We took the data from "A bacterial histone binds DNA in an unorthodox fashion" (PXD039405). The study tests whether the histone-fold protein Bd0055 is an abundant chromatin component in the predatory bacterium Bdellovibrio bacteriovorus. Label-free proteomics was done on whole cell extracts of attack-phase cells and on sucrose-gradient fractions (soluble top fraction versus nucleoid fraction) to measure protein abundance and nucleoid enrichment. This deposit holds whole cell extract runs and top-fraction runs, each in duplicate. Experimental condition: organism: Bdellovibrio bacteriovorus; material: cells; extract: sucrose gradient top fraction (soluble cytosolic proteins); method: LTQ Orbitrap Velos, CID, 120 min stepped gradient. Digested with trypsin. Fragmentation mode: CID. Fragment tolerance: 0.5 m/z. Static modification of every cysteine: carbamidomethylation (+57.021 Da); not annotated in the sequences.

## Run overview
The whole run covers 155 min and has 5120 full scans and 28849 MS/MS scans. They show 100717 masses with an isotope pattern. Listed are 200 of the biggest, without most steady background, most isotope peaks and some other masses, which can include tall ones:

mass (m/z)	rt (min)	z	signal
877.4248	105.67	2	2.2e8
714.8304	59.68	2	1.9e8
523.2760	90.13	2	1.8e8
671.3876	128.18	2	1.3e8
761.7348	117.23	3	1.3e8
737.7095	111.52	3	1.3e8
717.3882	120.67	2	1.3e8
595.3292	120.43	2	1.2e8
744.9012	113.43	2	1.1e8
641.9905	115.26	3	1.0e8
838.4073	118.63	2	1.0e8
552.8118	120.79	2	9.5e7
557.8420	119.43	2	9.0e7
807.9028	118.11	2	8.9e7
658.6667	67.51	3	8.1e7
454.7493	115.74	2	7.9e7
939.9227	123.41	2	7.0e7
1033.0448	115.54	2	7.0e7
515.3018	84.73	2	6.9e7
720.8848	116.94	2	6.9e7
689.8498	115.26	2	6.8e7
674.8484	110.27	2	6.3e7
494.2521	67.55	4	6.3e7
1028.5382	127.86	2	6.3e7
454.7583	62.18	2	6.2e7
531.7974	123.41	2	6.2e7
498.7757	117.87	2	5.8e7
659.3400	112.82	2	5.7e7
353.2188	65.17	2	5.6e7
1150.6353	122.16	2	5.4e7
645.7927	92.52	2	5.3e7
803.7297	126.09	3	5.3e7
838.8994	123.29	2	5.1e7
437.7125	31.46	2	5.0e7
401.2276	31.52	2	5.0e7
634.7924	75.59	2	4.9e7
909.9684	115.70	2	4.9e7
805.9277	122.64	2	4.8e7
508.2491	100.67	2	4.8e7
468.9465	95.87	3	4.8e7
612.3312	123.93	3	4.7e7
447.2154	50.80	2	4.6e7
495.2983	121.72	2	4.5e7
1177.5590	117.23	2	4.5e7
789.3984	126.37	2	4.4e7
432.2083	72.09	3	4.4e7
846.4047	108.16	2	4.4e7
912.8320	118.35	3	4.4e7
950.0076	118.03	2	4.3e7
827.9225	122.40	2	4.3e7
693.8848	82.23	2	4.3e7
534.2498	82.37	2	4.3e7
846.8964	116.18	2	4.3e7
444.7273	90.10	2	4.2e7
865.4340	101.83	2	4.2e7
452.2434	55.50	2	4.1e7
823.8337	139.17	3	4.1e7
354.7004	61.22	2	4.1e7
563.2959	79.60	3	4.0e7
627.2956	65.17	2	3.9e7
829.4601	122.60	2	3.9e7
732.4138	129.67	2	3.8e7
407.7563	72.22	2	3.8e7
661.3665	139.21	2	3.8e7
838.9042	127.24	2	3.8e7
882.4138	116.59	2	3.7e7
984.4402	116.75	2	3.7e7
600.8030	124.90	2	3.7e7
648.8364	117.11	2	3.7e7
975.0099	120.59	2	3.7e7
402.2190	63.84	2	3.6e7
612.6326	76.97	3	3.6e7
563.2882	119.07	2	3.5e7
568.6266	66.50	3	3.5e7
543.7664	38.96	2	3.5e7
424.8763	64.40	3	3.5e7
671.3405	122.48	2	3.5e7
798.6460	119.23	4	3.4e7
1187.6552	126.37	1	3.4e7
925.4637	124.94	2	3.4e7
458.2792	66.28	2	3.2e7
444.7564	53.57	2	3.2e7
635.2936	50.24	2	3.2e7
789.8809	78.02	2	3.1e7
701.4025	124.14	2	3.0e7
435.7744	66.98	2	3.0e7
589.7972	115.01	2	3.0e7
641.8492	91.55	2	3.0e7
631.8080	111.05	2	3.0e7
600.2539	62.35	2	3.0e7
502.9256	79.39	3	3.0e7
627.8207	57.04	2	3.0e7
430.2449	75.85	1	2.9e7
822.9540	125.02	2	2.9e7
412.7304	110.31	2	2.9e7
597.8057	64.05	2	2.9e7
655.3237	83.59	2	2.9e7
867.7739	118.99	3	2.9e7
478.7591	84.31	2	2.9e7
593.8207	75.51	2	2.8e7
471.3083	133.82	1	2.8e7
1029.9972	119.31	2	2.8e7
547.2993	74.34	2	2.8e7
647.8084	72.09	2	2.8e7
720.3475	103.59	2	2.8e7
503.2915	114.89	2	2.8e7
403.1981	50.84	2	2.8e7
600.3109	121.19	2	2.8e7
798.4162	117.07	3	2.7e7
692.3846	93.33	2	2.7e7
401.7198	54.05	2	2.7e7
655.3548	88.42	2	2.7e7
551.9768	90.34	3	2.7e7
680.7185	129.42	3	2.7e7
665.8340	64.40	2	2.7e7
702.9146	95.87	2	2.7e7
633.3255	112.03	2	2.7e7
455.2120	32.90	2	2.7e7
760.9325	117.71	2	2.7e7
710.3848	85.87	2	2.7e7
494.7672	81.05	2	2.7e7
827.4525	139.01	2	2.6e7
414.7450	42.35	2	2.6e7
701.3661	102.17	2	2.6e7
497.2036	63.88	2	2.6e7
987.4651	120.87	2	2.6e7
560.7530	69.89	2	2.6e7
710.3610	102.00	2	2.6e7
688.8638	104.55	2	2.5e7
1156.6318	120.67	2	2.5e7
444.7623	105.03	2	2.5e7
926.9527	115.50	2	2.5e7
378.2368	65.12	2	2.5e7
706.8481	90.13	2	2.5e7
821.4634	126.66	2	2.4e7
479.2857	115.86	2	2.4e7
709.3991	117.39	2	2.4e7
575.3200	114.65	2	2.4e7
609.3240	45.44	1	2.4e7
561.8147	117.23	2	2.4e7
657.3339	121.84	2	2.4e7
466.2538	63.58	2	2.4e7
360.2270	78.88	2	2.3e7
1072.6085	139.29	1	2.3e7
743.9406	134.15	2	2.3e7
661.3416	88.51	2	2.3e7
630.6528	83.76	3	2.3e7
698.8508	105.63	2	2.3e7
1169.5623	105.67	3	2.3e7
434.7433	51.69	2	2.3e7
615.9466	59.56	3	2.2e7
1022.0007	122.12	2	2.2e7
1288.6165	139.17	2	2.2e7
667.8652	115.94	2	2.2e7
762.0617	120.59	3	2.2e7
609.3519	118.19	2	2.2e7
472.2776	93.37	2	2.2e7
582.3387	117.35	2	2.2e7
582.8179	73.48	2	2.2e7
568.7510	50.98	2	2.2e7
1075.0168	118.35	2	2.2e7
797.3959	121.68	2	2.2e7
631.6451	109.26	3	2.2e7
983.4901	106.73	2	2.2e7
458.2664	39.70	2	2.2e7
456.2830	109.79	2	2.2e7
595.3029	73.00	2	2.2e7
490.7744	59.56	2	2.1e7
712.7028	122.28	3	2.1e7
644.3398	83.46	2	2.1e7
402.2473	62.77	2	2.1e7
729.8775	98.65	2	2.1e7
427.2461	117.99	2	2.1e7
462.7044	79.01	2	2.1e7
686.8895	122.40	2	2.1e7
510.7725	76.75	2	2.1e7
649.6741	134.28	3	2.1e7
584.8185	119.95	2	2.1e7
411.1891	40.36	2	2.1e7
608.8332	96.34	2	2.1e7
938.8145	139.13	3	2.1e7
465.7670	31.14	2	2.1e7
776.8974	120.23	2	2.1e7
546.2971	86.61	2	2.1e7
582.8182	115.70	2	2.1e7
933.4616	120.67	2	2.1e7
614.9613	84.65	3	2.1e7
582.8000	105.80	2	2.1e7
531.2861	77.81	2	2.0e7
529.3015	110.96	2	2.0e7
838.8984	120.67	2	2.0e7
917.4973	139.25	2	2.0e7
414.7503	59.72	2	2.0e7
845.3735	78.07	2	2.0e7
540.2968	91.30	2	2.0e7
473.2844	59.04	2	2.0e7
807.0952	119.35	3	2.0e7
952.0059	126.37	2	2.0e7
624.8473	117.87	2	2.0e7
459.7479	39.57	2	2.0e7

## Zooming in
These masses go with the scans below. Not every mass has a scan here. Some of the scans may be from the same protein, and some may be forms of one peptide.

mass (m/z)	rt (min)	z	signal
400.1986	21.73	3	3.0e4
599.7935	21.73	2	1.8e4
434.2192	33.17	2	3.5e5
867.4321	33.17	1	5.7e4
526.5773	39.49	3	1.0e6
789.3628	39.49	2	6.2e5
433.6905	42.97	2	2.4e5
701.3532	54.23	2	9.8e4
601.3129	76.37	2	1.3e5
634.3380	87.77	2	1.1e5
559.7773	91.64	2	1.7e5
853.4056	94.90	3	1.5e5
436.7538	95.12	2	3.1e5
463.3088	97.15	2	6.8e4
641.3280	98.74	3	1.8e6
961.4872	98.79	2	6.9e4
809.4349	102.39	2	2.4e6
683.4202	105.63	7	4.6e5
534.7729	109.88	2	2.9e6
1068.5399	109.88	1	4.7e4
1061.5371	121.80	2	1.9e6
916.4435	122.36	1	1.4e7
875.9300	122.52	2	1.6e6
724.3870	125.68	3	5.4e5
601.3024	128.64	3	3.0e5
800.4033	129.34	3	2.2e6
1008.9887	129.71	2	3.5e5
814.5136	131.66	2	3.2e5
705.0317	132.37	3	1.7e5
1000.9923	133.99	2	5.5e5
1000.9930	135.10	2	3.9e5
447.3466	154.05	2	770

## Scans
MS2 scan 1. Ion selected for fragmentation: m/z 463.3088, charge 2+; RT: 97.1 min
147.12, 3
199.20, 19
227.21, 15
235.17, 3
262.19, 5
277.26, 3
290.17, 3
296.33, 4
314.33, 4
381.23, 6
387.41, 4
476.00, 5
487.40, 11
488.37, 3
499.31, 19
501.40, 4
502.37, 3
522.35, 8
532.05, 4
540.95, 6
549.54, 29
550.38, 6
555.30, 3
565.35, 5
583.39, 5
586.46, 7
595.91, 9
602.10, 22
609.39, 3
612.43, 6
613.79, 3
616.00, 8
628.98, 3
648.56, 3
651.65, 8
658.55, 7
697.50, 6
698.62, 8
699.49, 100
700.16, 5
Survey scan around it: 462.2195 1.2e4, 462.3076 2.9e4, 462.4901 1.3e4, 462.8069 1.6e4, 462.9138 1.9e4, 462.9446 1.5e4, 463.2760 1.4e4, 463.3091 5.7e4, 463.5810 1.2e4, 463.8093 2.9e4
Peptide call: LISLGVPVK, confident
Peaks accounted for: 699.49 -> y(7)+ | 499.31 -> y(5)+ | 199.20 -> a(2)+ | 227.21 -> b(2)+ | 612.43 -> y(6)+ | 565.35 -> b(6)-H2O+ | 583.39 -> b(6)+ | 314.33 -> b(3)+ | 296.33 -> b(3)-H2O+ | 147.12 -> y(1)+

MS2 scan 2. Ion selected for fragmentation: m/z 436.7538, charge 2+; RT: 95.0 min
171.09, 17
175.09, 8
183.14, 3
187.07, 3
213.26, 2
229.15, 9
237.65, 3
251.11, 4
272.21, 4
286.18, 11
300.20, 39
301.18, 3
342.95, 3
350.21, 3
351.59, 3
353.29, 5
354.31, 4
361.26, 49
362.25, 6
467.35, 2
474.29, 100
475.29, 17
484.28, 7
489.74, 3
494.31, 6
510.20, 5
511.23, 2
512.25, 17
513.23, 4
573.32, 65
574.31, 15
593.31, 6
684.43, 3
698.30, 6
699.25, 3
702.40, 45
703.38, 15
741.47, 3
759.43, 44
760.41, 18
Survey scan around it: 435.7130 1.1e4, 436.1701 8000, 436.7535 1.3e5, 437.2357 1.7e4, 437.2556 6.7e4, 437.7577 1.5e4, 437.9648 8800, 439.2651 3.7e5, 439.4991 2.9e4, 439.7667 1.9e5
Peptide call: LGEVLWR, confident
Peaks accounted for: 474.29 -> y(3)+ | 573.32 -> y(4)+ | 361.26 -> y(2)+ | 702.40 -> y(5)+ | 759.43 -> y(6)+ | 300.20 -> b(3)+ | 760.41 -> y(6)+ M+1 | 171.09 -> b(2)+ | 475.29 -> y(3)+ M+1 | 512.25 -> b(5)+ | 703.38 -> y(5)+ M+1 | 574.31 -> y(4)+ M+1 | 175.09 -> y(1)+ | 484.28 -> a(5)+ | 494.31 -> b(5)-H2O+ | 362.25 -> y(2)+ M+1 | 698.30 -> b(6)+ | 513.23 -> b(5)+ M+1 | 272.21 -> a(3)+ | 684.43 -> y(5)-H2O+ | 741.47 -> y(6)-H2O+ | 699.25 -> b(6)+ M+1

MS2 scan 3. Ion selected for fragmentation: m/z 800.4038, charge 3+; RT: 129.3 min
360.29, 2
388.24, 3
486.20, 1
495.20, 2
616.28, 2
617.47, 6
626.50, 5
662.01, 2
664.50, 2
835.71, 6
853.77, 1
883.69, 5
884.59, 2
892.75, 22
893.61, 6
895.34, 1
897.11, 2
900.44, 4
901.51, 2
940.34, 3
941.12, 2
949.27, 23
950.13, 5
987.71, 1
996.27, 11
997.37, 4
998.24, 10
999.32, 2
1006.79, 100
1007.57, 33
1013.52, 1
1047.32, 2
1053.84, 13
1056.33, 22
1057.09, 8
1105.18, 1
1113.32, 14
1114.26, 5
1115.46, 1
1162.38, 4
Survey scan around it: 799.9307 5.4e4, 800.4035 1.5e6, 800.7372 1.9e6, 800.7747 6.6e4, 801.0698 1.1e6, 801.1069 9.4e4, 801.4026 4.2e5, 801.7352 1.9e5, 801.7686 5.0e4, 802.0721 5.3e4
Peptide call: SSNVDLNTVFAHTIEYIGAGYK, confident
Peaks accounted for: 1006.79 -> y(18)++ | 949.27 -> y(17)++ | 892.75 -> y(16)++ | 1056.33 -> y(19)++ | 1113.32 -> y(20)++ | 617.47 -> y(11)-H2O++ | 835.71 -> y(15)++ | 626.50 -> y(11)++ | 900.44 -> y(8)+ | 388.24 -> b(4)+ | 662.01 -> y(12)++ | 901.51 -> y(8)+ M+1

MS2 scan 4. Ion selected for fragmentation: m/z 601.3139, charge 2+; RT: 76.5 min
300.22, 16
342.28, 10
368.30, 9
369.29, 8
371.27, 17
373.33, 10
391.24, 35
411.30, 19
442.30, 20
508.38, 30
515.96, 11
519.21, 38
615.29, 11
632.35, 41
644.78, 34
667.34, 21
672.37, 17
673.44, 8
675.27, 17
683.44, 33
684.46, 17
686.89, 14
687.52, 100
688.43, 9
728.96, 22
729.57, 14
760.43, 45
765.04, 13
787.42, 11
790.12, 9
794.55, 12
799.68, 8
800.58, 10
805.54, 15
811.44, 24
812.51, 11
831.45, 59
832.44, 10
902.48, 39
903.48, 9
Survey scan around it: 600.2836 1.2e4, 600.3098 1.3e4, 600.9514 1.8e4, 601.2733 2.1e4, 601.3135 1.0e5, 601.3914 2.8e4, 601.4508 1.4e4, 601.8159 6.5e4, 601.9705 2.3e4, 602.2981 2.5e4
Peptide call: DALAAQLQSER, confident
Peaks accounted for: 831.45 -> y(7)+ | 760.43 -> y(6)+ | 632.35 -> y(5)+ | 902.48 -> y(8)+ | 519.21 -> y(4)+ | 391.24 -> y(3)+ | 683.44 -> b(7)+ | 508.38 -> y(9)++ | 811.44 -> b(8)+ | 442.30 -> b(5)+ | 684.46 -> b(7)+ M+1 | 371.27 -> b(4)+ | 300.22 -> b(3)+ | 812.51 -> b(8)+ M+1 | 832.44 -> y(7)+ M+1 | 903.48 -> y(8)+ M+1

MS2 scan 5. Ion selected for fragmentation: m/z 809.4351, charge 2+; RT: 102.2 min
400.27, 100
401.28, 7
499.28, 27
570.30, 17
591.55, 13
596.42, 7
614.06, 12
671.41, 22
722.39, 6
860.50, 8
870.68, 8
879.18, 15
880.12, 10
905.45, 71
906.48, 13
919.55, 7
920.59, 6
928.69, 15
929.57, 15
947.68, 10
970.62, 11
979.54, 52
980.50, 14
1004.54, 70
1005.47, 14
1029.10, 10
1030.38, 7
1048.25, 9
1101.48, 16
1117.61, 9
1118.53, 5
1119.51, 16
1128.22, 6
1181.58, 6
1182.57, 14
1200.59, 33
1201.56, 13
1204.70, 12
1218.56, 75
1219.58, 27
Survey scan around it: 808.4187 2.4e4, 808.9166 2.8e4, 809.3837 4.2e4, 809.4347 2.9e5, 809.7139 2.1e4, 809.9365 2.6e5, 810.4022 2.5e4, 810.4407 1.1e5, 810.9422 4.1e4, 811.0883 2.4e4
Peptide call: VEGQSIVFSTAVPAGR, confident
Peaks accounted for: 400.27 -> y(4)+ | 1218.56 -> b(12)+ | 905.45 -> y(9)+ | 1004.54 -> y(10)+ | 1200.59 -> b(12)-H2O+ | 499.28 -> y(5)+ | 1219.58 -> b(12)+ M+1 | 671.41 -> y(7)+ | 570.30 -> y(6)+ | 1119.51 -> b(11)+ | 1101.48 -> b(11)-H2O+ | 1005.47 -> y(10)+ M+1 | 906.48 -> y(9)+ M+1 | 1204.70 -> y(12)+ | 1117.61 -> y(11)+ | 860.50 -> b(8)+ | 401.28 -> y(4)+ M+1 | 596.42 -> b(6)-H2O+ | 919.55 -> a(9)+ | 1030.38 -> b(10)-H2O+ | 1118.53 -> y(11)+ M+1

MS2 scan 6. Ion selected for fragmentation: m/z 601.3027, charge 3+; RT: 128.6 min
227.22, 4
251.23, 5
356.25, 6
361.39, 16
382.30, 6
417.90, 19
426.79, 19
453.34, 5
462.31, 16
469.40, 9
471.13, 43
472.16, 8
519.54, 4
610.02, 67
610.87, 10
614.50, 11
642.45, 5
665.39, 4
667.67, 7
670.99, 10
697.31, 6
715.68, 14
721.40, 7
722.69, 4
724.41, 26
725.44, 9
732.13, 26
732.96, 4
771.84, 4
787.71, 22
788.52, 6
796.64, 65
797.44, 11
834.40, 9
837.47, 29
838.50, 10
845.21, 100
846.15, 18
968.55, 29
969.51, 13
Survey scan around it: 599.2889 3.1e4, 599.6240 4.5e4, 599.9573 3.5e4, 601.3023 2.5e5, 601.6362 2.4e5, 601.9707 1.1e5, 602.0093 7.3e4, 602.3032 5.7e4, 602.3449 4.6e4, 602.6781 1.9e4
Peptide call: LPEEDIHMLFDMALK, confident
Peaks accounted for: 845.21 -> y(14)++ | 610.02 -> y(10)++ | 796.64 -> y(13)++ | 968.55 -> y(8)+ | 837.47 -> y(7)+ | 724.41 -> y(6)+ | 732.13 -> y(12)++ | 417.90 -> b(7)++ | 462.31 -> y(4)+ | 969.51 -> y(8)+ M+1 | 670.99 -> b(11)++ | 838.50 -> y(7)+ M+1 | 725.44 -> y(6)+ M+1 | 469.40 -> b(4)+ | 834.40 -> b(7)+ | 667.67 -> y(11)++ | 697.31 -> b(6)+ | 771.84 -> b(13)++

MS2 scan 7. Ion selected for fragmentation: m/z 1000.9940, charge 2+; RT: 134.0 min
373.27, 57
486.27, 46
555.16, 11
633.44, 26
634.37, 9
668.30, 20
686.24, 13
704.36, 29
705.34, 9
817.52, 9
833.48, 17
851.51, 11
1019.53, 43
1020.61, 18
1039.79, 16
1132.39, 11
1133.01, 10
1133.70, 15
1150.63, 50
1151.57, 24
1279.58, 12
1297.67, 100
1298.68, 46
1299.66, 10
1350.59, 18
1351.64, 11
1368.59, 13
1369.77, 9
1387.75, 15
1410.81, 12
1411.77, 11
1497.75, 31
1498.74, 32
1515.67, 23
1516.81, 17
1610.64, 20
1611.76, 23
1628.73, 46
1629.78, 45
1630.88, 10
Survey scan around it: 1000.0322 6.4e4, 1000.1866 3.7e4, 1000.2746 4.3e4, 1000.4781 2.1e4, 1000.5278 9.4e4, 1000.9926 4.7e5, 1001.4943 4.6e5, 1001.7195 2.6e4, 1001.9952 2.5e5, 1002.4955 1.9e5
Peptide call: EINM[Oxidation]SLFMDSLAFLPEK, confident
Peaks accounted for: 1297.67 -> y(11)+ | 373.27 -> y(3)+ | 1150.63 -> y(10)+ | 486.27 -> y(4)+ | 1298.68 -> y(11)+ M+1 | 1628.73 -> b(14)+ | 1629.78 -> b(14)+ M+1 | 1019.53 -> y(9)+ | 1498.74 -> b(13)-NH3+ | 1497.75 -> y(13)+ | 704.36 -> b(6)+ or y(6)+ | 633.44 -> y(5)+ | 1151.57 -> y(10)+ M+1 | 1515.67 -> b(13)+ | 1611.76 -> b(14)-NH3+ | 1350.59 -> b(12)-H2O+ | 1020.61 -> y(9)+ M+1 | 1516.81 -> b(13)+ M+1 | 833.48 -> b(7)-H2O+ | 686.24 -> b(6)-H2O+ | 1368.59 -> b(12)+ | 1279.58 -> b(11)-H2O+ | 1410.81 -> y(12)+ | 851.51 -> b(7)+ | 1411.77 -> y(12)+ M+1 | 634.37 -> y(5)+ M+1 | 817.52 -> y(7)+ | 1369.77 -> b(12)+ M+1

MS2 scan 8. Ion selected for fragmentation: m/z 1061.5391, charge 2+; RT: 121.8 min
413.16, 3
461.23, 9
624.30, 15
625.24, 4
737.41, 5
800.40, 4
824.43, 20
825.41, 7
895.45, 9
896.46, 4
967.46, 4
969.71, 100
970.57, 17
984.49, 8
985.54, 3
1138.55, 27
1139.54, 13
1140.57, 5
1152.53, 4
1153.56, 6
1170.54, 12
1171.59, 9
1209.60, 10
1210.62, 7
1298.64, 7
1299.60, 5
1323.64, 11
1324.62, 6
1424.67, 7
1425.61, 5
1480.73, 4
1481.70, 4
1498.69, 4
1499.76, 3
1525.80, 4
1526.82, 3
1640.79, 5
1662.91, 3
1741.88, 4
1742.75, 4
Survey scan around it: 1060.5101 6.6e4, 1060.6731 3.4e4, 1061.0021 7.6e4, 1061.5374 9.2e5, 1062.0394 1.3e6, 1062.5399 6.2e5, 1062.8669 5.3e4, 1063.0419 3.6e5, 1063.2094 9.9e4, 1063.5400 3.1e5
Peptide call: ALPVTDTTNAWGASIYWQK, confident
Peaks accounted for: 969.71 -> y(17)++ | 1138.55 -> y(9)+ | 824.43 -> y(6)+ | 624.30 -> y(4)+ | 1139.54 -> y(9)+ M+1 | 1170.54 -> b(11)+ | 1323.64 -> y(11)+ | 1209.60 -> y(10)+ | 895.45 -> y(7)+ | 1171.59 -> b(11)+ M+1 | 461.23 -> y(3)+ | 984.49 -> b(10)+ | 1298.64 -> b(13)+ | 825.41 -> y(6)+ M+1 | 1424.67 -> y(12)+ | 1324.62 -> y(11)+ M+1 | 1153.56 -> b(11)-NH3+ | 1425.61 -> y(12)+ M+1 | 737.41 -> y(5)+ | 1640.79 -> y(14)+ | 1299.60 -> b(13)+ M+1 | 1742.75 -> y(15)+ M+1 | 625.24 -> y(4)+ M+1 | 1498.69 -> b(15)+ | 1741.88 -> y(15)+ | 1480.73 -> b(15)-H2O+ | 967.46 -> b(10)-NH3+ | 1152.53 -> b(11)-H2O+ | 1525.80 -> y(13)+ | 1499.76 -> b(15)+ M+1 | 1526.82 -> y(13)+ M+1 | 985.54 -> b(10)+ M+1

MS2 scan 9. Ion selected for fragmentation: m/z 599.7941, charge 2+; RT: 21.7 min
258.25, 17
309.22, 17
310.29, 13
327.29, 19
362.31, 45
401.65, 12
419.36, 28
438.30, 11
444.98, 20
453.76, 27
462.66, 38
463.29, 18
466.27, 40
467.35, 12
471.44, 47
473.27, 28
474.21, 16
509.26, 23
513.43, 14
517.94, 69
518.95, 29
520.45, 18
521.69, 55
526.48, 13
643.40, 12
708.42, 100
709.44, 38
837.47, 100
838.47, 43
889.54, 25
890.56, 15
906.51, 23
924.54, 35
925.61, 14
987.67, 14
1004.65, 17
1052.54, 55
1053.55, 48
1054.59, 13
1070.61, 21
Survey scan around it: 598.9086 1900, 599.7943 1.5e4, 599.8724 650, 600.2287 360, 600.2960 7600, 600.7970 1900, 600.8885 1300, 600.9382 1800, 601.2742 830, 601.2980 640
Peptide call: GHDRIEESQK, confident
Peaks accounted for: 708.42 -> b(6)+ | 837.47 -> b(7)+ | 1052.54 -> b(9)+ | 362.31 -> y(3)+ | 838.47 -> b(7)+ M+1 | 466.27 -> b(4)+ | 709.44 -> b(6)+ M+1 | 924.54 -> b(8)+ | 473.27 -> y(4)-H2O+ | 419.36 -> b(7)++ | 889.54 -> y(7)+ | 906.51 -> b(8)-H2O+ | 1004.65 -> y(8)+ | 258.25 -> y(2)-NH3+ | 890.56 -> y(7)+ M+1 | 925.61 -> b(8)+ M+1 | 467.35 -> b(4)+ M+1 | 438.30 -> a(4)+

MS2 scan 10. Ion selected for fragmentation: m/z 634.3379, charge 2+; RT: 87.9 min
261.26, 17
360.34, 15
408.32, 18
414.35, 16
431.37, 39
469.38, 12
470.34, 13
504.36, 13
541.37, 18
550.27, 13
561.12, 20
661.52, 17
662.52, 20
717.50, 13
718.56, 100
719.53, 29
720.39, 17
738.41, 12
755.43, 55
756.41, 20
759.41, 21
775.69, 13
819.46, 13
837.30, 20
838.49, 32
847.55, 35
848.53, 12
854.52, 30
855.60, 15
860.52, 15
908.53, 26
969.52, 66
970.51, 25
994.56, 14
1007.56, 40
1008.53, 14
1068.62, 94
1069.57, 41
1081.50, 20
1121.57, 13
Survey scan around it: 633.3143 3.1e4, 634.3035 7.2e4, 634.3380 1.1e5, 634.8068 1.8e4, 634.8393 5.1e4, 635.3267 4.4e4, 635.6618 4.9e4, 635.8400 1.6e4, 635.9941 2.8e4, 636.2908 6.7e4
Peptide call: AKVDVFAEFNK, confident
Peaks accounted for: 1068.62 -> y(9)+ | 969.52 -> y(8)+ | 755.43 -> y(6)+ | 1069.57 -> y(9)+ M+1 | 1007.56 -> b(9)+ | 854.52 -> y(7)+ | 970.51 -> y(8)+ M+1 | 756.41 -> y(6)+ M+1 | 408.32 -> y(3)+ | 261.26 -> y(2)+ | 414.35 -> b(4)+ | 860.52 -> b(8)+ | 855.60 -> y(7)+ M+1 | 1008.53 -> b(9)+ M+1 | 1121.57 -> b(10)+ | 504.36 -> b(9)++ | 738.41 -> y(6)-NH3+

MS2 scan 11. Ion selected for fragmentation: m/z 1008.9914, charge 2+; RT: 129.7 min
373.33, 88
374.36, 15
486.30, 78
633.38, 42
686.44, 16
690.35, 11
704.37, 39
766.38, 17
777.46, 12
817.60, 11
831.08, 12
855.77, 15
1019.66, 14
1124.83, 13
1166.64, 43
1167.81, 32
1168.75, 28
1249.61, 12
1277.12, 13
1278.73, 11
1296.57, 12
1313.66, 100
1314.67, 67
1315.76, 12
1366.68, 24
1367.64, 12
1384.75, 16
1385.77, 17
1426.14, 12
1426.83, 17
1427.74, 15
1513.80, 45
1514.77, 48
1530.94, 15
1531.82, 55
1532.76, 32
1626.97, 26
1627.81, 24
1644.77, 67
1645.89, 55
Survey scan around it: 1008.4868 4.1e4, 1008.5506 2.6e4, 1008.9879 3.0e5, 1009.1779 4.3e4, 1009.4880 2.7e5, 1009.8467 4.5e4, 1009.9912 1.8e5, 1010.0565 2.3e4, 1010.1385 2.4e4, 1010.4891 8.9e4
Relative to scan 7, this peptide measures about 15.99 Da heavier. The peaks in common include that scan's y(3)+, y(4)+, y(5)+, y(7)+ and y(9)+. Shifted by that mass: that scan's b(12)+ to 1384.75, b(13)+ to 1531.82, b(14)+ to 1644.77, y(10)+ to 1166.64, y(11)+ to 1313.66.
Peptide call: EINM[Oxidation]SLFM[Oxidation]DSLAFLPEK, confident
Peaks accounted for: 1313.66 -> y(11)+ | 373.33 -> y(3)+ | 486.30 -> y(4)+ | 1314.67 -> y(11)+ M+1 | 1644.77 -> b(14)+ | 1531.82 -> b(13)+ | 1645.89 -> b(14)+ M+1 | 1513.80 -> y(13)+ | 1166.64 -> y(10)+ | 633.38 -> y(5)+ | 704.37 -> b(6)+ or y(6)+ | 1532.76 -> b(13)+ M+1 | 1167.81 -> y(10)+ M+1 | 1366.68 -> b(12)-H2O+ | 1426.83 -> y(12)+ | 1385.77 -> b(12)+ M+1 | 686.44 -> y(6)-H2O+ or b(6)-H2O+ | 1384.75 -> b(12)+ | 1427.74 -> y(12)+ M+1 | 374.36 -> y(3)+ M+1 | 1019.66 -> y(9)+ | 831.08 -> y(14)++ | 1296.57 -> b(11)-NH3+ | 817.60 -> y(7)+

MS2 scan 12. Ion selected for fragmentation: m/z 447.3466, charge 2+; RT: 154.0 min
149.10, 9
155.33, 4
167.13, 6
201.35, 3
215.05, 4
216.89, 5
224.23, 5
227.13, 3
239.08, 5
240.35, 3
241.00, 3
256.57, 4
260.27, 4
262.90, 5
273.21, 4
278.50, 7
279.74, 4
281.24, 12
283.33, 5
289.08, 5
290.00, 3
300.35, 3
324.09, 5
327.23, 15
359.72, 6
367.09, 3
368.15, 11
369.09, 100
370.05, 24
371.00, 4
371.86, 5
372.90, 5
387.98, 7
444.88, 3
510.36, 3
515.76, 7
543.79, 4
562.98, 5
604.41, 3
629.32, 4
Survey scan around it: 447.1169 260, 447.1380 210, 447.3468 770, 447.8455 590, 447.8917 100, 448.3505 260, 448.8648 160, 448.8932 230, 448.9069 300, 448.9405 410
Peptide call: no reliable match

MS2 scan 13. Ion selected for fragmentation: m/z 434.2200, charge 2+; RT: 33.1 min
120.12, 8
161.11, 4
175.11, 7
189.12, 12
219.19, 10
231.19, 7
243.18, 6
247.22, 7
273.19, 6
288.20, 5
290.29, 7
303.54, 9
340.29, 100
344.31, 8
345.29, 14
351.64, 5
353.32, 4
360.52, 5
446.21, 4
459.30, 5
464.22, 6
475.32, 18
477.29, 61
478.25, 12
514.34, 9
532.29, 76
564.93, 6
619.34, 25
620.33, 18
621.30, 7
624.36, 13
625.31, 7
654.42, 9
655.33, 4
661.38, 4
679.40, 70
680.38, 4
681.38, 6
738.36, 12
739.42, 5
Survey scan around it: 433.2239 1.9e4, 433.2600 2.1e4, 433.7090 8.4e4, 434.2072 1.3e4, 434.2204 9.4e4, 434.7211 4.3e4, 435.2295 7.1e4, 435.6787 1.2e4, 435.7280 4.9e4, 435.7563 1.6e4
Peptide call: STFGATQR, confident
Peaks accounted for: 340.29 -> y(6)++ | 532.29 -> y(5)+ | 679.40 -> y(6)+ | 475.32 -> y(4)+ | 189.12 -> b(2)+ | 514.34 -> y(5)-H2O+ | 120.12 -> immonium F | 175.11 -> y(1)+ | 464.22 -> b(5)+ | 661.38 -> y(6)-H2O+ | 161.11 -> a(2)+ | 446.21 -> b(5)-H2O+ | 680.38 -> y(6)+ M+1

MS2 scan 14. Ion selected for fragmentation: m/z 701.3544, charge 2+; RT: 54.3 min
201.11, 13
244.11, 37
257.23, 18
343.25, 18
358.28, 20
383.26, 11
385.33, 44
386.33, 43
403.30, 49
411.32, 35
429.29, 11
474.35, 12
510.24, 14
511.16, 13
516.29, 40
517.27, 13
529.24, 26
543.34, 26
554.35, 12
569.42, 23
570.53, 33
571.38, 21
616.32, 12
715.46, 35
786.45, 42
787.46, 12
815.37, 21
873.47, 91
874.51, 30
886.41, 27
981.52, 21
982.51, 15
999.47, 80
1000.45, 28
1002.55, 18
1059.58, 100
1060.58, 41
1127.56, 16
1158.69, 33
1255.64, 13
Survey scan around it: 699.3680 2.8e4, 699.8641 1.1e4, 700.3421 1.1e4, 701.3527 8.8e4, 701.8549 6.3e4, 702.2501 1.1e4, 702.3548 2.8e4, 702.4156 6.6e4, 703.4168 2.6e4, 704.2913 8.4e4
Peptide call: DQVGESAQAIQQK, likely; alternatively DQVGESAQALQQK, unlikely
I/L variants: identical fragment masses.
Peaks accounted for (first sequence): 1059.58 -> y(10)+ | 873.47 -> y(8)+ | 999.47 -> b(10)+ | 403.30 -> y(3)+ | 385.33 -> y(3)-H2O+ | 786.45 -> y(7)+ | 1060.58 -> y(10)+ M+1 | 516.29 -> y(4)+ | 244.11 -> b(2)+ | 715.46 -> y(6)+ | 1158.69 -> y(11)+ | 874.51 -> y(8)+ M+1 | 1000.45 -> b(10)+ M+1 | 886.41 -> b(9)+ | 529.24 -> b(5)+ | 569.42 -> y(5)-H2O+ | 981.52 -> b(10)-H2O+ | 815.37 -> b(8)+ | 358.28 -> y(6)++ | 343.25 -> b(3)+ | 1002.55 -> y(9)+ | 257.23 -> y(2)-H2O+ | 1127.56 -> b(11)+ | 1255.64 -> b(12)+ | 517.27 -> y(4)+ M+1 | 616.32 -> b(6)+ | 787.46 -> y(7)+ M+1 | 383.26 -> b(4)-NH3+

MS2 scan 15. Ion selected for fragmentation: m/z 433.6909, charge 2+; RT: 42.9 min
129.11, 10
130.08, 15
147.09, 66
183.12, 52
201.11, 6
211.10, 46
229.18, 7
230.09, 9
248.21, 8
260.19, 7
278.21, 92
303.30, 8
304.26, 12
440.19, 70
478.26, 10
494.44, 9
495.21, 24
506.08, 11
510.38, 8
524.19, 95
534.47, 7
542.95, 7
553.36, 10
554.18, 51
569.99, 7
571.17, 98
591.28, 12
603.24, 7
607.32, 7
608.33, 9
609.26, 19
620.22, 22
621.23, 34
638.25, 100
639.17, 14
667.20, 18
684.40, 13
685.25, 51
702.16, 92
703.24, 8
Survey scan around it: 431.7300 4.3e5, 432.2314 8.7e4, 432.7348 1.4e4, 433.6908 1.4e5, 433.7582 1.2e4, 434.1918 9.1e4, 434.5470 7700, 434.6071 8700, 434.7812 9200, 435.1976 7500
Peptide call: EVNDMMK, likely
Peaks accounted for: 638.25 -> y(5)+ | 571.17 -> b(5)-H2O+ | 524.19 -> y(4)+ | 702.16 -> b(6)-H2O+ | 278.21 -> y(2)+ | 440.19 -> b(4)-H2O+ | 147.09 -> y(1)+ | 211.10 -> b(2)-H2O+ | 620.22 -> y(5)-H2O+ | 130.08 -> y(1)-NH3+ | 639.17 -> y(5)+ M+1 | 129.11 -> y(1)-H2O+ | 260.19 -> y(2)-H2O+ | 229.18 -> b(2)+ | 201.11 -> a(2)+

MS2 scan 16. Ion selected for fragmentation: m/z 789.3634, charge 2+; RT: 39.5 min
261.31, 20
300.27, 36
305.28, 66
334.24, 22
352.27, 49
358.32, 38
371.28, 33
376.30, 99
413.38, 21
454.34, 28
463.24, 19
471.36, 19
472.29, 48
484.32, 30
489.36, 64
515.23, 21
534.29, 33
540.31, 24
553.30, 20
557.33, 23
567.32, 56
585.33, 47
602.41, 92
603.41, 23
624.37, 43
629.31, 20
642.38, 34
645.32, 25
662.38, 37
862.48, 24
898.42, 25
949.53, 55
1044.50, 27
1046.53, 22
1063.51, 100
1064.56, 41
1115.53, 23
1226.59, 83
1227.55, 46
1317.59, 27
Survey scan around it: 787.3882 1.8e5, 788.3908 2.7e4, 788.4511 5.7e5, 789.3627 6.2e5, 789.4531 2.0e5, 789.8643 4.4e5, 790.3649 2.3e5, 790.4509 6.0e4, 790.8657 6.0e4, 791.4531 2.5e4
Peptide call: DVHYNSTVQASDNK, confident
Peaks accounted for: 1063.51 -> y(10)+ | 376.30 -> y(3)+ | 1226.59 -> y(11)+ | 949.53 -> y(9)+ | 352.27 -> b(3)+ | 1227.55 -> y(11)+ M+1 | 1064.56 -> y(10)+ M+1 | 662.38 -> y(6)+ | 534.29 -> y(5)+ | 1044.50 -> b(9)+ | 1317.59 -> b(12)+ | 645.32 -> y(6)-NH3+ | 898.42 -> b(8)-H2O+ | 862.48 -> y(8)+ | 1115.53 -> b(10)+ | 334.24 -> b(3)-H2O+ | 1046.53 -> y(10)-NH3+ | 515.23 -> b(4)+ | 261.31 -> y(2)+ | 629.31 -> b(5)+ | 463.24 -> y(4)+

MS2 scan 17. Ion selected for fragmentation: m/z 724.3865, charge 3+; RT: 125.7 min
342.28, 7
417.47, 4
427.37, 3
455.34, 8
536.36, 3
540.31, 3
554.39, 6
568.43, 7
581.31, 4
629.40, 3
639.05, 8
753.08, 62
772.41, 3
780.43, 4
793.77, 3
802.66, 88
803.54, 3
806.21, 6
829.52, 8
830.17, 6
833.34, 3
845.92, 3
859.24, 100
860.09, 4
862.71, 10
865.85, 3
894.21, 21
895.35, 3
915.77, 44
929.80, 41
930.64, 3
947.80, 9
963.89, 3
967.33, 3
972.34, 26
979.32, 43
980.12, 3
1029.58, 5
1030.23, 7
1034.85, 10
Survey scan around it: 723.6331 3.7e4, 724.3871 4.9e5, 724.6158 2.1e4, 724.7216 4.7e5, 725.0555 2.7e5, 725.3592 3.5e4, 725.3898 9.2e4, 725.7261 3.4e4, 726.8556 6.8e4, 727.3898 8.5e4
Peptide call: LDIILVIDDSNSMLPDNRK, confident
Peaks accounted for: 859.24 -> y(15)++ | 802.66 -> y(14)++ | 753.08 -> y(13)++ | 915.77 -> y(16)++ | 972.34 -> y(17)++ | 639.05 -> y(11)++ | 455.34 -> b(4)+ | 342.28 -> b(3)+ | 568.43 -> b(5)+ | 1029.58 -> y(18)++ | 780.43 -> b(7)+ | 581.31 -> y(10)++ | 427.37 -> a(4)+ | 629.40 -> y(5)+

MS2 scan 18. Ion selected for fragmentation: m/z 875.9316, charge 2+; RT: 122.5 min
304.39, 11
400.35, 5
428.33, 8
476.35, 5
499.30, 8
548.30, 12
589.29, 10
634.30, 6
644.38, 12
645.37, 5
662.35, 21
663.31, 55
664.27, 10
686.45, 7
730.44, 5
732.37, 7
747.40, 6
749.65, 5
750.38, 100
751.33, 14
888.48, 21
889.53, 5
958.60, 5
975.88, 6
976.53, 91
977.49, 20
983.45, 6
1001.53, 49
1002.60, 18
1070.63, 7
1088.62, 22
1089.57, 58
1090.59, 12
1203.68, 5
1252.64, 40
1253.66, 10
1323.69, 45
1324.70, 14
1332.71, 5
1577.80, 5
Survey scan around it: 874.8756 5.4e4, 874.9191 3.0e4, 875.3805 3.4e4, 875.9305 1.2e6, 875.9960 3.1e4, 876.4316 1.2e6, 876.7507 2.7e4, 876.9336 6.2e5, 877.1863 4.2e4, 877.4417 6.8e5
Peptide call: ADAGIAYIIISDEDER, confident
Peaks accounted for: 750.38 -> y(6)+ | 976.53 -> y(8)+ | 1089.57 -> y(9)+ | 663.31 -> y(5)+ | 1001.53 -> b(10)+ | 1323.69 -> y(11)+ | 1252.64 -> y(10)+ | 1088.62 -> b(11)+ | 888.48 -> b(9)+ | 662.35 -> b(7)+ | 977.49 -> y(8)+ M+1 | 1002.60 -> b(10)+ M+1 | 751.33 -> y(6)+ M+1 | 1324.70 -> y(11)+ M+1 | 548.30 -> y(4)+ | 1090.59 -> y(9)+ M+1 | 644.38 -> b(7)-H2O+ | 304.39 -> y(2)+ | 664.27 -> y(5)+ M+1 | 1253.66 -> y(10)+ M+1 | 499.30 -> b(6)+ | 428.33 -> b(5)+ | 732.37 -> y(6)-H2O+ | 1070.63 -> b(11)-H2O+ | 634.30 -> a(7)+ | 400.35 -> a(5)+ | 1332.71 -> b(13)+ | 889.53 -> b(9)+ M+1 | 1203.68 -> b(12)+ | 958.60 -> y(8)-H2O+

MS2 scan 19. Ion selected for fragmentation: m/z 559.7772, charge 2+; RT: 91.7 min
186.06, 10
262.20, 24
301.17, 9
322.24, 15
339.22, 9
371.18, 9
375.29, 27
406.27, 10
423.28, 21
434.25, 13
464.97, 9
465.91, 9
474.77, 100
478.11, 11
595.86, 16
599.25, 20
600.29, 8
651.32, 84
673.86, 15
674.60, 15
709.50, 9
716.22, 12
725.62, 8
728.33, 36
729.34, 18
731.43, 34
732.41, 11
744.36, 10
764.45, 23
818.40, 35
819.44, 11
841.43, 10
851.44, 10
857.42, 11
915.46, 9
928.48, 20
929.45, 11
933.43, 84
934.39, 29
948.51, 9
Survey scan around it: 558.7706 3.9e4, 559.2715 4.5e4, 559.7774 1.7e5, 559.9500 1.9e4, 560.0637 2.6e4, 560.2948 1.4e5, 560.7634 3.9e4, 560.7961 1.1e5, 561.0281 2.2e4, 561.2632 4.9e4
Peptide call: GQDSWGLIDK, confident
Peaks accounted for: 933.43 -> y(8)+ | 818.40 -> y(7)+ | 731.43 -> y(6)+ | 934.39 -> y(8)+ M+1 | 375.29 -> y(3)+ | 262.20 -> y(2)+ | 732.41 -> y(6)+ M+1 | 819.44 -> y(7)+ M+1 | 857.42 -> b(8)+ | 186.06 -> b(2)+ | 744.36 -> b(7)+ | 371.18 -> b(4)-NH3+ | 915.46 -> y(8)-H2O+ | 301.17 -> b(3)+

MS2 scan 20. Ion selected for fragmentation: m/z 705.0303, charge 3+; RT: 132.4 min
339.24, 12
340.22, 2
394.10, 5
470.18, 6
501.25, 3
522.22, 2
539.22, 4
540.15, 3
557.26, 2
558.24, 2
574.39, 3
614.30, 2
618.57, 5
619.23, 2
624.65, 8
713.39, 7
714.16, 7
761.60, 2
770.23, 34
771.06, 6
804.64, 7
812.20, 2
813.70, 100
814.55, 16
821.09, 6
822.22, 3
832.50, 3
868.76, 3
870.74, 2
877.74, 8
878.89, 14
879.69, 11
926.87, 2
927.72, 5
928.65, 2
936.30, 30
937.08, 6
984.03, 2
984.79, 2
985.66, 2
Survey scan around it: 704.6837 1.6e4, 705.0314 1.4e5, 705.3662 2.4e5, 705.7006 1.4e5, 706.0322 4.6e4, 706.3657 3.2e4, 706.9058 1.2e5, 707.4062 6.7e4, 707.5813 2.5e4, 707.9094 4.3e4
Peptide call: EINMSLFMDSLAFLPEKK, confident
Peaks accounted for: 813.70 -> y(14)++ | 770.23 -> y(13)++ | 936.30 -> y(16)++ | 878.89 -> y(15)++ | 339.24 -> b(3)-H2O+ or y(9)-H2O+++ | 713.39 -> y(12)++ | 501.25 -> y(4)+ | 832.50 -> y(7)+ | 574.39 -> y(10)++ | 557.26 -> b(5)-H2O+

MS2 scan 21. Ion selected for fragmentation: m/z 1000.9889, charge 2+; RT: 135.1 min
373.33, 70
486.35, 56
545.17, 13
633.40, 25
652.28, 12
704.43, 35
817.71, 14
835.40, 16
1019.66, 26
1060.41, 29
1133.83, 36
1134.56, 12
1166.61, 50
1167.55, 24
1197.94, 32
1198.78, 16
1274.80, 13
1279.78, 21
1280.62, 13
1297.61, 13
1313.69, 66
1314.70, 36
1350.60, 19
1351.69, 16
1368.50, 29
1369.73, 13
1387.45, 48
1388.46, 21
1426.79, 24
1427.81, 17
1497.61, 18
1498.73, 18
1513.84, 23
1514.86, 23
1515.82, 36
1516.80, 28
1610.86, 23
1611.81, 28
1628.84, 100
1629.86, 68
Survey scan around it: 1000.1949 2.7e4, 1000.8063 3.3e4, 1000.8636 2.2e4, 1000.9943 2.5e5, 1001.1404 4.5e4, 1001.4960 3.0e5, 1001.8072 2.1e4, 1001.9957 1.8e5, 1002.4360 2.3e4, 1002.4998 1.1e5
Same precursor as scan 7. A modification may sit on another residue here, which would move the fragments between the two sites. Shared peaks include scan 7's b(13)+, b(14)+, y(3)+, y(4)+, y(5)+, y(7)+ and y(9)+.
Peptide call: EINMSLFM[Oxidation]DSLAFLPEK, confident
Peaks accounted for: 1628.84 -> b(14)+ | 373.33 -> y(3)+ | 1629.86 -> b(14)+ M+1 | 1313.69 -> y(11)+ | 486.35 -> y(4)+ | 1166.61 -> y(10)+ | 1314.70 -> y(11)+ M+1 | 1515.82 -> b(13)+ | 704.43 -> y(6)+ | 1611.81 -> b(14)-NH3+ | 1516.80 -> b(13)+ M+1 | 1019.66 -> y(9)+ | 633.40 -> y(5)+ | 1426.79 -> y(12)+ | 1514.86 -> y(13)+ M+1 | 1513.84 -> y(13)+ | 1610.86 -> b(14)-H2O+ | 1350.60 -> b(12)-H2O+ | 1427.81 -> y(12)+ M+1 | 835.40 -> b(7)+ | 817.71 -> y(7)+ | 1297.61 -> b(11)+

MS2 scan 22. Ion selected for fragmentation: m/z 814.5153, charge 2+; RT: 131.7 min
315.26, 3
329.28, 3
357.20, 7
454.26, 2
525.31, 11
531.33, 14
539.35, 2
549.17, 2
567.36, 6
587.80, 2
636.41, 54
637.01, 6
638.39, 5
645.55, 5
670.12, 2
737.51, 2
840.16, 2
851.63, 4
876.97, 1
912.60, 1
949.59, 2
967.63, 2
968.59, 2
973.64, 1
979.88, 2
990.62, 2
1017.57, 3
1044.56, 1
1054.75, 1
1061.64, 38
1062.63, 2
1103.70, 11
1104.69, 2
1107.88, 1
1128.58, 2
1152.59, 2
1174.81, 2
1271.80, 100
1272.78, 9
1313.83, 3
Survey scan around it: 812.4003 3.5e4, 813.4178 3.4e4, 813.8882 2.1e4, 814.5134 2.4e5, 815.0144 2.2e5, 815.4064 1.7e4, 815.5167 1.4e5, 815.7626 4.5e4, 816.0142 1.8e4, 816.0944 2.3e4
Peptide call: GSVIPLPLNVIPLPAK, confident
Peaks accounted for: 1271.80 -> y(12)+ | 636.41 -> y(12)++ or a(7)+ | 1061.64 -> y(10)+ | 531.33 -> y(10)++ | 1103.70 -> b(11)+ | 525.31 -> y(5)+ | 1272.78 -> y(12)+ M+1 | 357.20 -> b(4)+ | 567.36 -> b(6)+ | 638.39 -> y(6)+ | 851.63 -> y(8)+ | 329.28 -> a(4)+ | 1313.83 -> b(13)+ | 315.26 -> y(3)+ | 1062.63 -> y(10)+ M+1 | 1174.81 -> y(11)+ | 737.51 -> y(7)+ | 990.62 -> b(10)+ | 454.26 -> b(5)+ | 1104.69 -> b(11)+ M+1

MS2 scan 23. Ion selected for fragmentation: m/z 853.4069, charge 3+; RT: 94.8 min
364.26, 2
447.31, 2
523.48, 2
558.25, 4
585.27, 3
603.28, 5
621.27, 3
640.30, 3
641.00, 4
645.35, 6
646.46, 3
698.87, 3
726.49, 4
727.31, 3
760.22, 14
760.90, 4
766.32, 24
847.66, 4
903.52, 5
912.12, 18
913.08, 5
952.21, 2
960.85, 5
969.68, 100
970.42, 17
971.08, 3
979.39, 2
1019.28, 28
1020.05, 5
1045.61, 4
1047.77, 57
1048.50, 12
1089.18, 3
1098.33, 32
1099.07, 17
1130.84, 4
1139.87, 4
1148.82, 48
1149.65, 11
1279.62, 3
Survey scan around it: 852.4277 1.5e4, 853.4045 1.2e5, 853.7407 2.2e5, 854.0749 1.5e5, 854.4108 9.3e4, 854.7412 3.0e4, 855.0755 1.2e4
Peptide call: VYTTGVDENANDAYSDVVSGTRPK, confident
Peaks accounted for: 969.68 -> y(18)++ | 1047.77 -> y(20)++ | 1148.82 -> y(22)++ | 1098.33 -> y(21)++ | 1019.28 -> y(19)++ | 766.32 -> y(22)+++ | 912.12 -> y(17)++ | 760.22 -> y(22)-H2O+++ | 645.35 -> y(6)+ | 603.28 -> b(6)-H2O+ | 558.25 -> y(5)+ | 1045.61 -> y(10)+ | 646.46 -> y(6)+ M+1 | 621.27 -> b(6)+ | 698.87 -> y(20)+++ | 1089.18 -> y(21)-H2O++ | 447.31 -> b(4)-H2O+ | 364.26 -> b(3)+ | 979.39 -> b(9)+

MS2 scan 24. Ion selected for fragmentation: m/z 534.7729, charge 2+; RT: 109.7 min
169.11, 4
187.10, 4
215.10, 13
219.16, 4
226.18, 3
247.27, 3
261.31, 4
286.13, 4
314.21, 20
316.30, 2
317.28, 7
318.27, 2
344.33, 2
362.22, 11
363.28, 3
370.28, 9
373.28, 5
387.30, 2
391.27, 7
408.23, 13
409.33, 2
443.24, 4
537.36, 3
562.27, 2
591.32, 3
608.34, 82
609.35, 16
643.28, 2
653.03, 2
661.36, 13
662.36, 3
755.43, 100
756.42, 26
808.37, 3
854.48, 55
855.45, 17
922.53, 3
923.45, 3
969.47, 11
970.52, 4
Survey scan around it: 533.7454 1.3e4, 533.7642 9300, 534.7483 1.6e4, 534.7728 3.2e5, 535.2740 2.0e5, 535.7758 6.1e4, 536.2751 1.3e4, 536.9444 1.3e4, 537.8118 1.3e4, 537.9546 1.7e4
Against scan 10, the neutral mass is about 199.13 Da lighter. Recurring here: that scan's y(2)+, y(3)+, y(6)+, y(7)+ and y(8)+. Shifted by that mass: that scan's b(4)+ to 215.10 (b(2)+ here), b(8)+ to 661.36 (b(6)+ here), b(9)+ to 808.37 (b(7)+ here), b(10)+ to 922.53 (b(8)+ here).
Peptide call: VDVFAEFNK, confident
Peaks accounted for: 755.43 -> y(6)+ | 608.34 -> y(5)+ | 854.48 -> y(7)+ | 756.42 -> y(6)+ M+1 | 314.21 -> b(3)+ | 855.45 -> y(7)+ M+1 | 609.35 -> y(5)+ M+1 | 661.36 -> b(6)+ | 215.10 -> b(2)+ | 408.23 -> y(3)+ | 969.47 -> y(8)+ | 391.27 -> y(3)-NH3+ | 443.24 -> b(4)-H2O+ | 187.10 -> a(2)+ | 261.31 -> y(2)+ | 970.52 -> y(8)+ M+1 | 286.13 -> a(3)+ | 808.37 -> b(7)+ | 662.36 -> b(6)+ M+1 | 537.36 -> y(4)+ | 922.53 -> b(8)+ | 591.32 -> y(5)-NH3+ | 643.28 -> b(6)-H2O+ | 409.33 -> y(3)+ M+1

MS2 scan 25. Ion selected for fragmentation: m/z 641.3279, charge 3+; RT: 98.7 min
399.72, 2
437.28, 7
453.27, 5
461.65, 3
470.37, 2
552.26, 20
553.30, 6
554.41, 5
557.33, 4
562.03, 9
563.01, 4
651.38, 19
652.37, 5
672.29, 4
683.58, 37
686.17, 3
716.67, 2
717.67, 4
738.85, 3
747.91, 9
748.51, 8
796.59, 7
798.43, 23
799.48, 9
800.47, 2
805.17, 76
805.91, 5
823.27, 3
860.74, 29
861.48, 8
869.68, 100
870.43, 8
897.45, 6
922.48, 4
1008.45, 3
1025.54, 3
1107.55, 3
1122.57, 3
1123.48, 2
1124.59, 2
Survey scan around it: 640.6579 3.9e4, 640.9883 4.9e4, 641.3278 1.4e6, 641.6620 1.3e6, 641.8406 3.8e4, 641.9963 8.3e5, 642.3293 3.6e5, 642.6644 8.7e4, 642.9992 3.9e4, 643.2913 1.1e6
Peptide call: ALENEDKPQVFVDYVR, confident
Peaks accounted for: 869.68 -> y(14)++ | 805.17 -> y(13)++ | 683.58 -> y(11)++ | 798.43 -> y(6)+ | 552.26 -> y(4)+ | 651.38 -> y(5)+ | 747.91 -> y(12)++ | 799.48 -> y(6)+ M+1 | 562.03 -> y(9)++ | 437.28 -> y(3)+ | 553.30 -> y(4)+ M+1 | 652.37 -> y(5)+ M+1 | 557.33 -> b(5)+ | 672.29 -> b(6)+ | 1122.57 -> y(9)+ | 1107.55 -> b(10)-NH3+ | 1124.59 -> b(10)+ | 399.72 -> y(6)++ | 1123.48 -> y(9)+ M+1

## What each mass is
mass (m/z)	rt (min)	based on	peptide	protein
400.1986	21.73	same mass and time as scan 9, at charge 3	GHDRIEESQK	dnaX
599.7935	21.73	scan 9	GHDRIEESQK	dnaX
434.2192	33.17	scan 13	STFGATQR	VWFA domain-containing protein (Q6MQ58)
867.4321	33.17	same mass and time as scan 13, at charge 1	STFGATQR	VWFA domain-containing protein (Q6MQ58)
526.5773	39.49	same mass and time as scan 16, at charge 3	DVHYNSTVQASDNK	VWFA domain-containing protein (Q6MQ58)
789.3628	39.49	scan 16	DVHYNSTVQASDNK	VWFA domain-containing protein (Q6MQ58)
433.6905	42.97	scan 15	EVNDMMK (uncertain)	Uncharacterized protein (Q6MJN5), if the peptide is right
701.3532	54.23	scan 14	DQVGESAQAIQQK (I or L uncertain)	dnaX
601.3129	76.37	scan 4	DALAAQLQSER	Uncharacterized protein (Q6MM47)
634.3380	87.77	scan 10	AKVDVFAEFNK	Uncharacterized protein (Q6MJN5)
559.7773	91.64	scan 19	GQDSWGLIDK	htpx
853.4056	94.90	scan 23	VYTTGVDENANDAYSDVVSGTRPK	tolC
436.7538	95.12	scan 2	LGEVLWR	htpx
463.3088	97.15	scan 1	LISLGVPVK	dnaX
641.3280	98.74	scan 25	ALENEDKPQVFVDYVR	VWFA domain-containing protein (Q6MQ58)
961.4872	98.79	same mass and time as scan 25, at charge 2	ALENEDKPQVFVDYVR	VWFA domain-containing protein (Q6MQ58)
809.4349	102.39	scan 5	VEGQSIVFSTAVPAGR	VWFA domain-containing protein (Q6MQ58)
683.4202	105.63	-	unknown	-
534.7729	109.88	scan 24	VDVFAEFNK	Uncharacterized protein (Q6MJN5)
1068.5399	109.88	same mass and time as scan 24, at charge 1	VDVFAEFNK	Uncharacterized protein (Q6MJN5)
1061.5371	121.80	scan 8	ALPVTDTTNAWGASIYWQK	VWFA domain-containing protein (Q6MQ58)
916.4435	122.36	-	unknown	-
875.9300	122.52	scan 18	ADAGIAYIIISDEDER	VWFA domain-containing protein (Q6MQ58)
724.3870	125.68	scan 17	LDIILVIDDSNSMLPDNRK	VWFA domain-containing protein (Q6MQ58)
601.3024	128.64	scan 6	LPEEDIHMLFDMALK	dnaX
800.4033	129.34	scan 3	SSNVDLNTVFAHTIEYIGAGYK	VWFA domain-containing protein (Q6MQ58)
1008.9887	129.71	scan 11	EINM[Oxidation]SLFM[Oxidation]DSLAFLPEK	Uncharacterized protein (Q6MJN5)
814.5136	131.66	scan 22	GSVIPLPLNVIPLPAK	Phospholipid/glycerol acyltransferase domain-containing protein (Q6MJQ1)
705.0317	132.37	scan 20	EINMSLFMDSLAFLPEKK	Uncharacterized protein (Q6MJN5)
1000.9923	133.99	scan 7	EINM[Oxidation]SLFMDSLAFLPEK	Uncharacterized protein (Q6MJN5)
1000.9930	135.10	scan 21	EINMSLFM[Oxidation]DSLAFLPEK	Uncharacterized protein (Q6MJN5)
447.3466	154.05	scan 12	unknown	-

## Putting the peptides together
- Scans 1, 6, 9 and 14: 4 peptides of DNA polymerase III subunit gamma/tau (dnaX, Q6MH32). These scans cover residues 339-353, 414-423, 522-530 and 568-580 of its 621 residues.
- Scans 2 and 19: 2 peptides of Protease heat shock protein (htpx, Q6MJH9). These scans cover residues 65-74 and 211-217 of its 270 residues.
- Scans 3, 5, 8, 13, 16, 17, 18 and 25: 8 peptides of VWFA domain-containing protein (Bd0625, Q6MQ58). These scans cover residues 72-104, 132-150, 165-186, 217-232, 249-272 and 366-381 of its 423 residues.
- Scans 7, 10, 11, 20, 21 and 24: 4 peptides of Uncharacterized protein (Bd2737, Q6MJN5). These scans cover residues 12-22 and 66-83 of its 125 residues. Scan 15 may belong here too.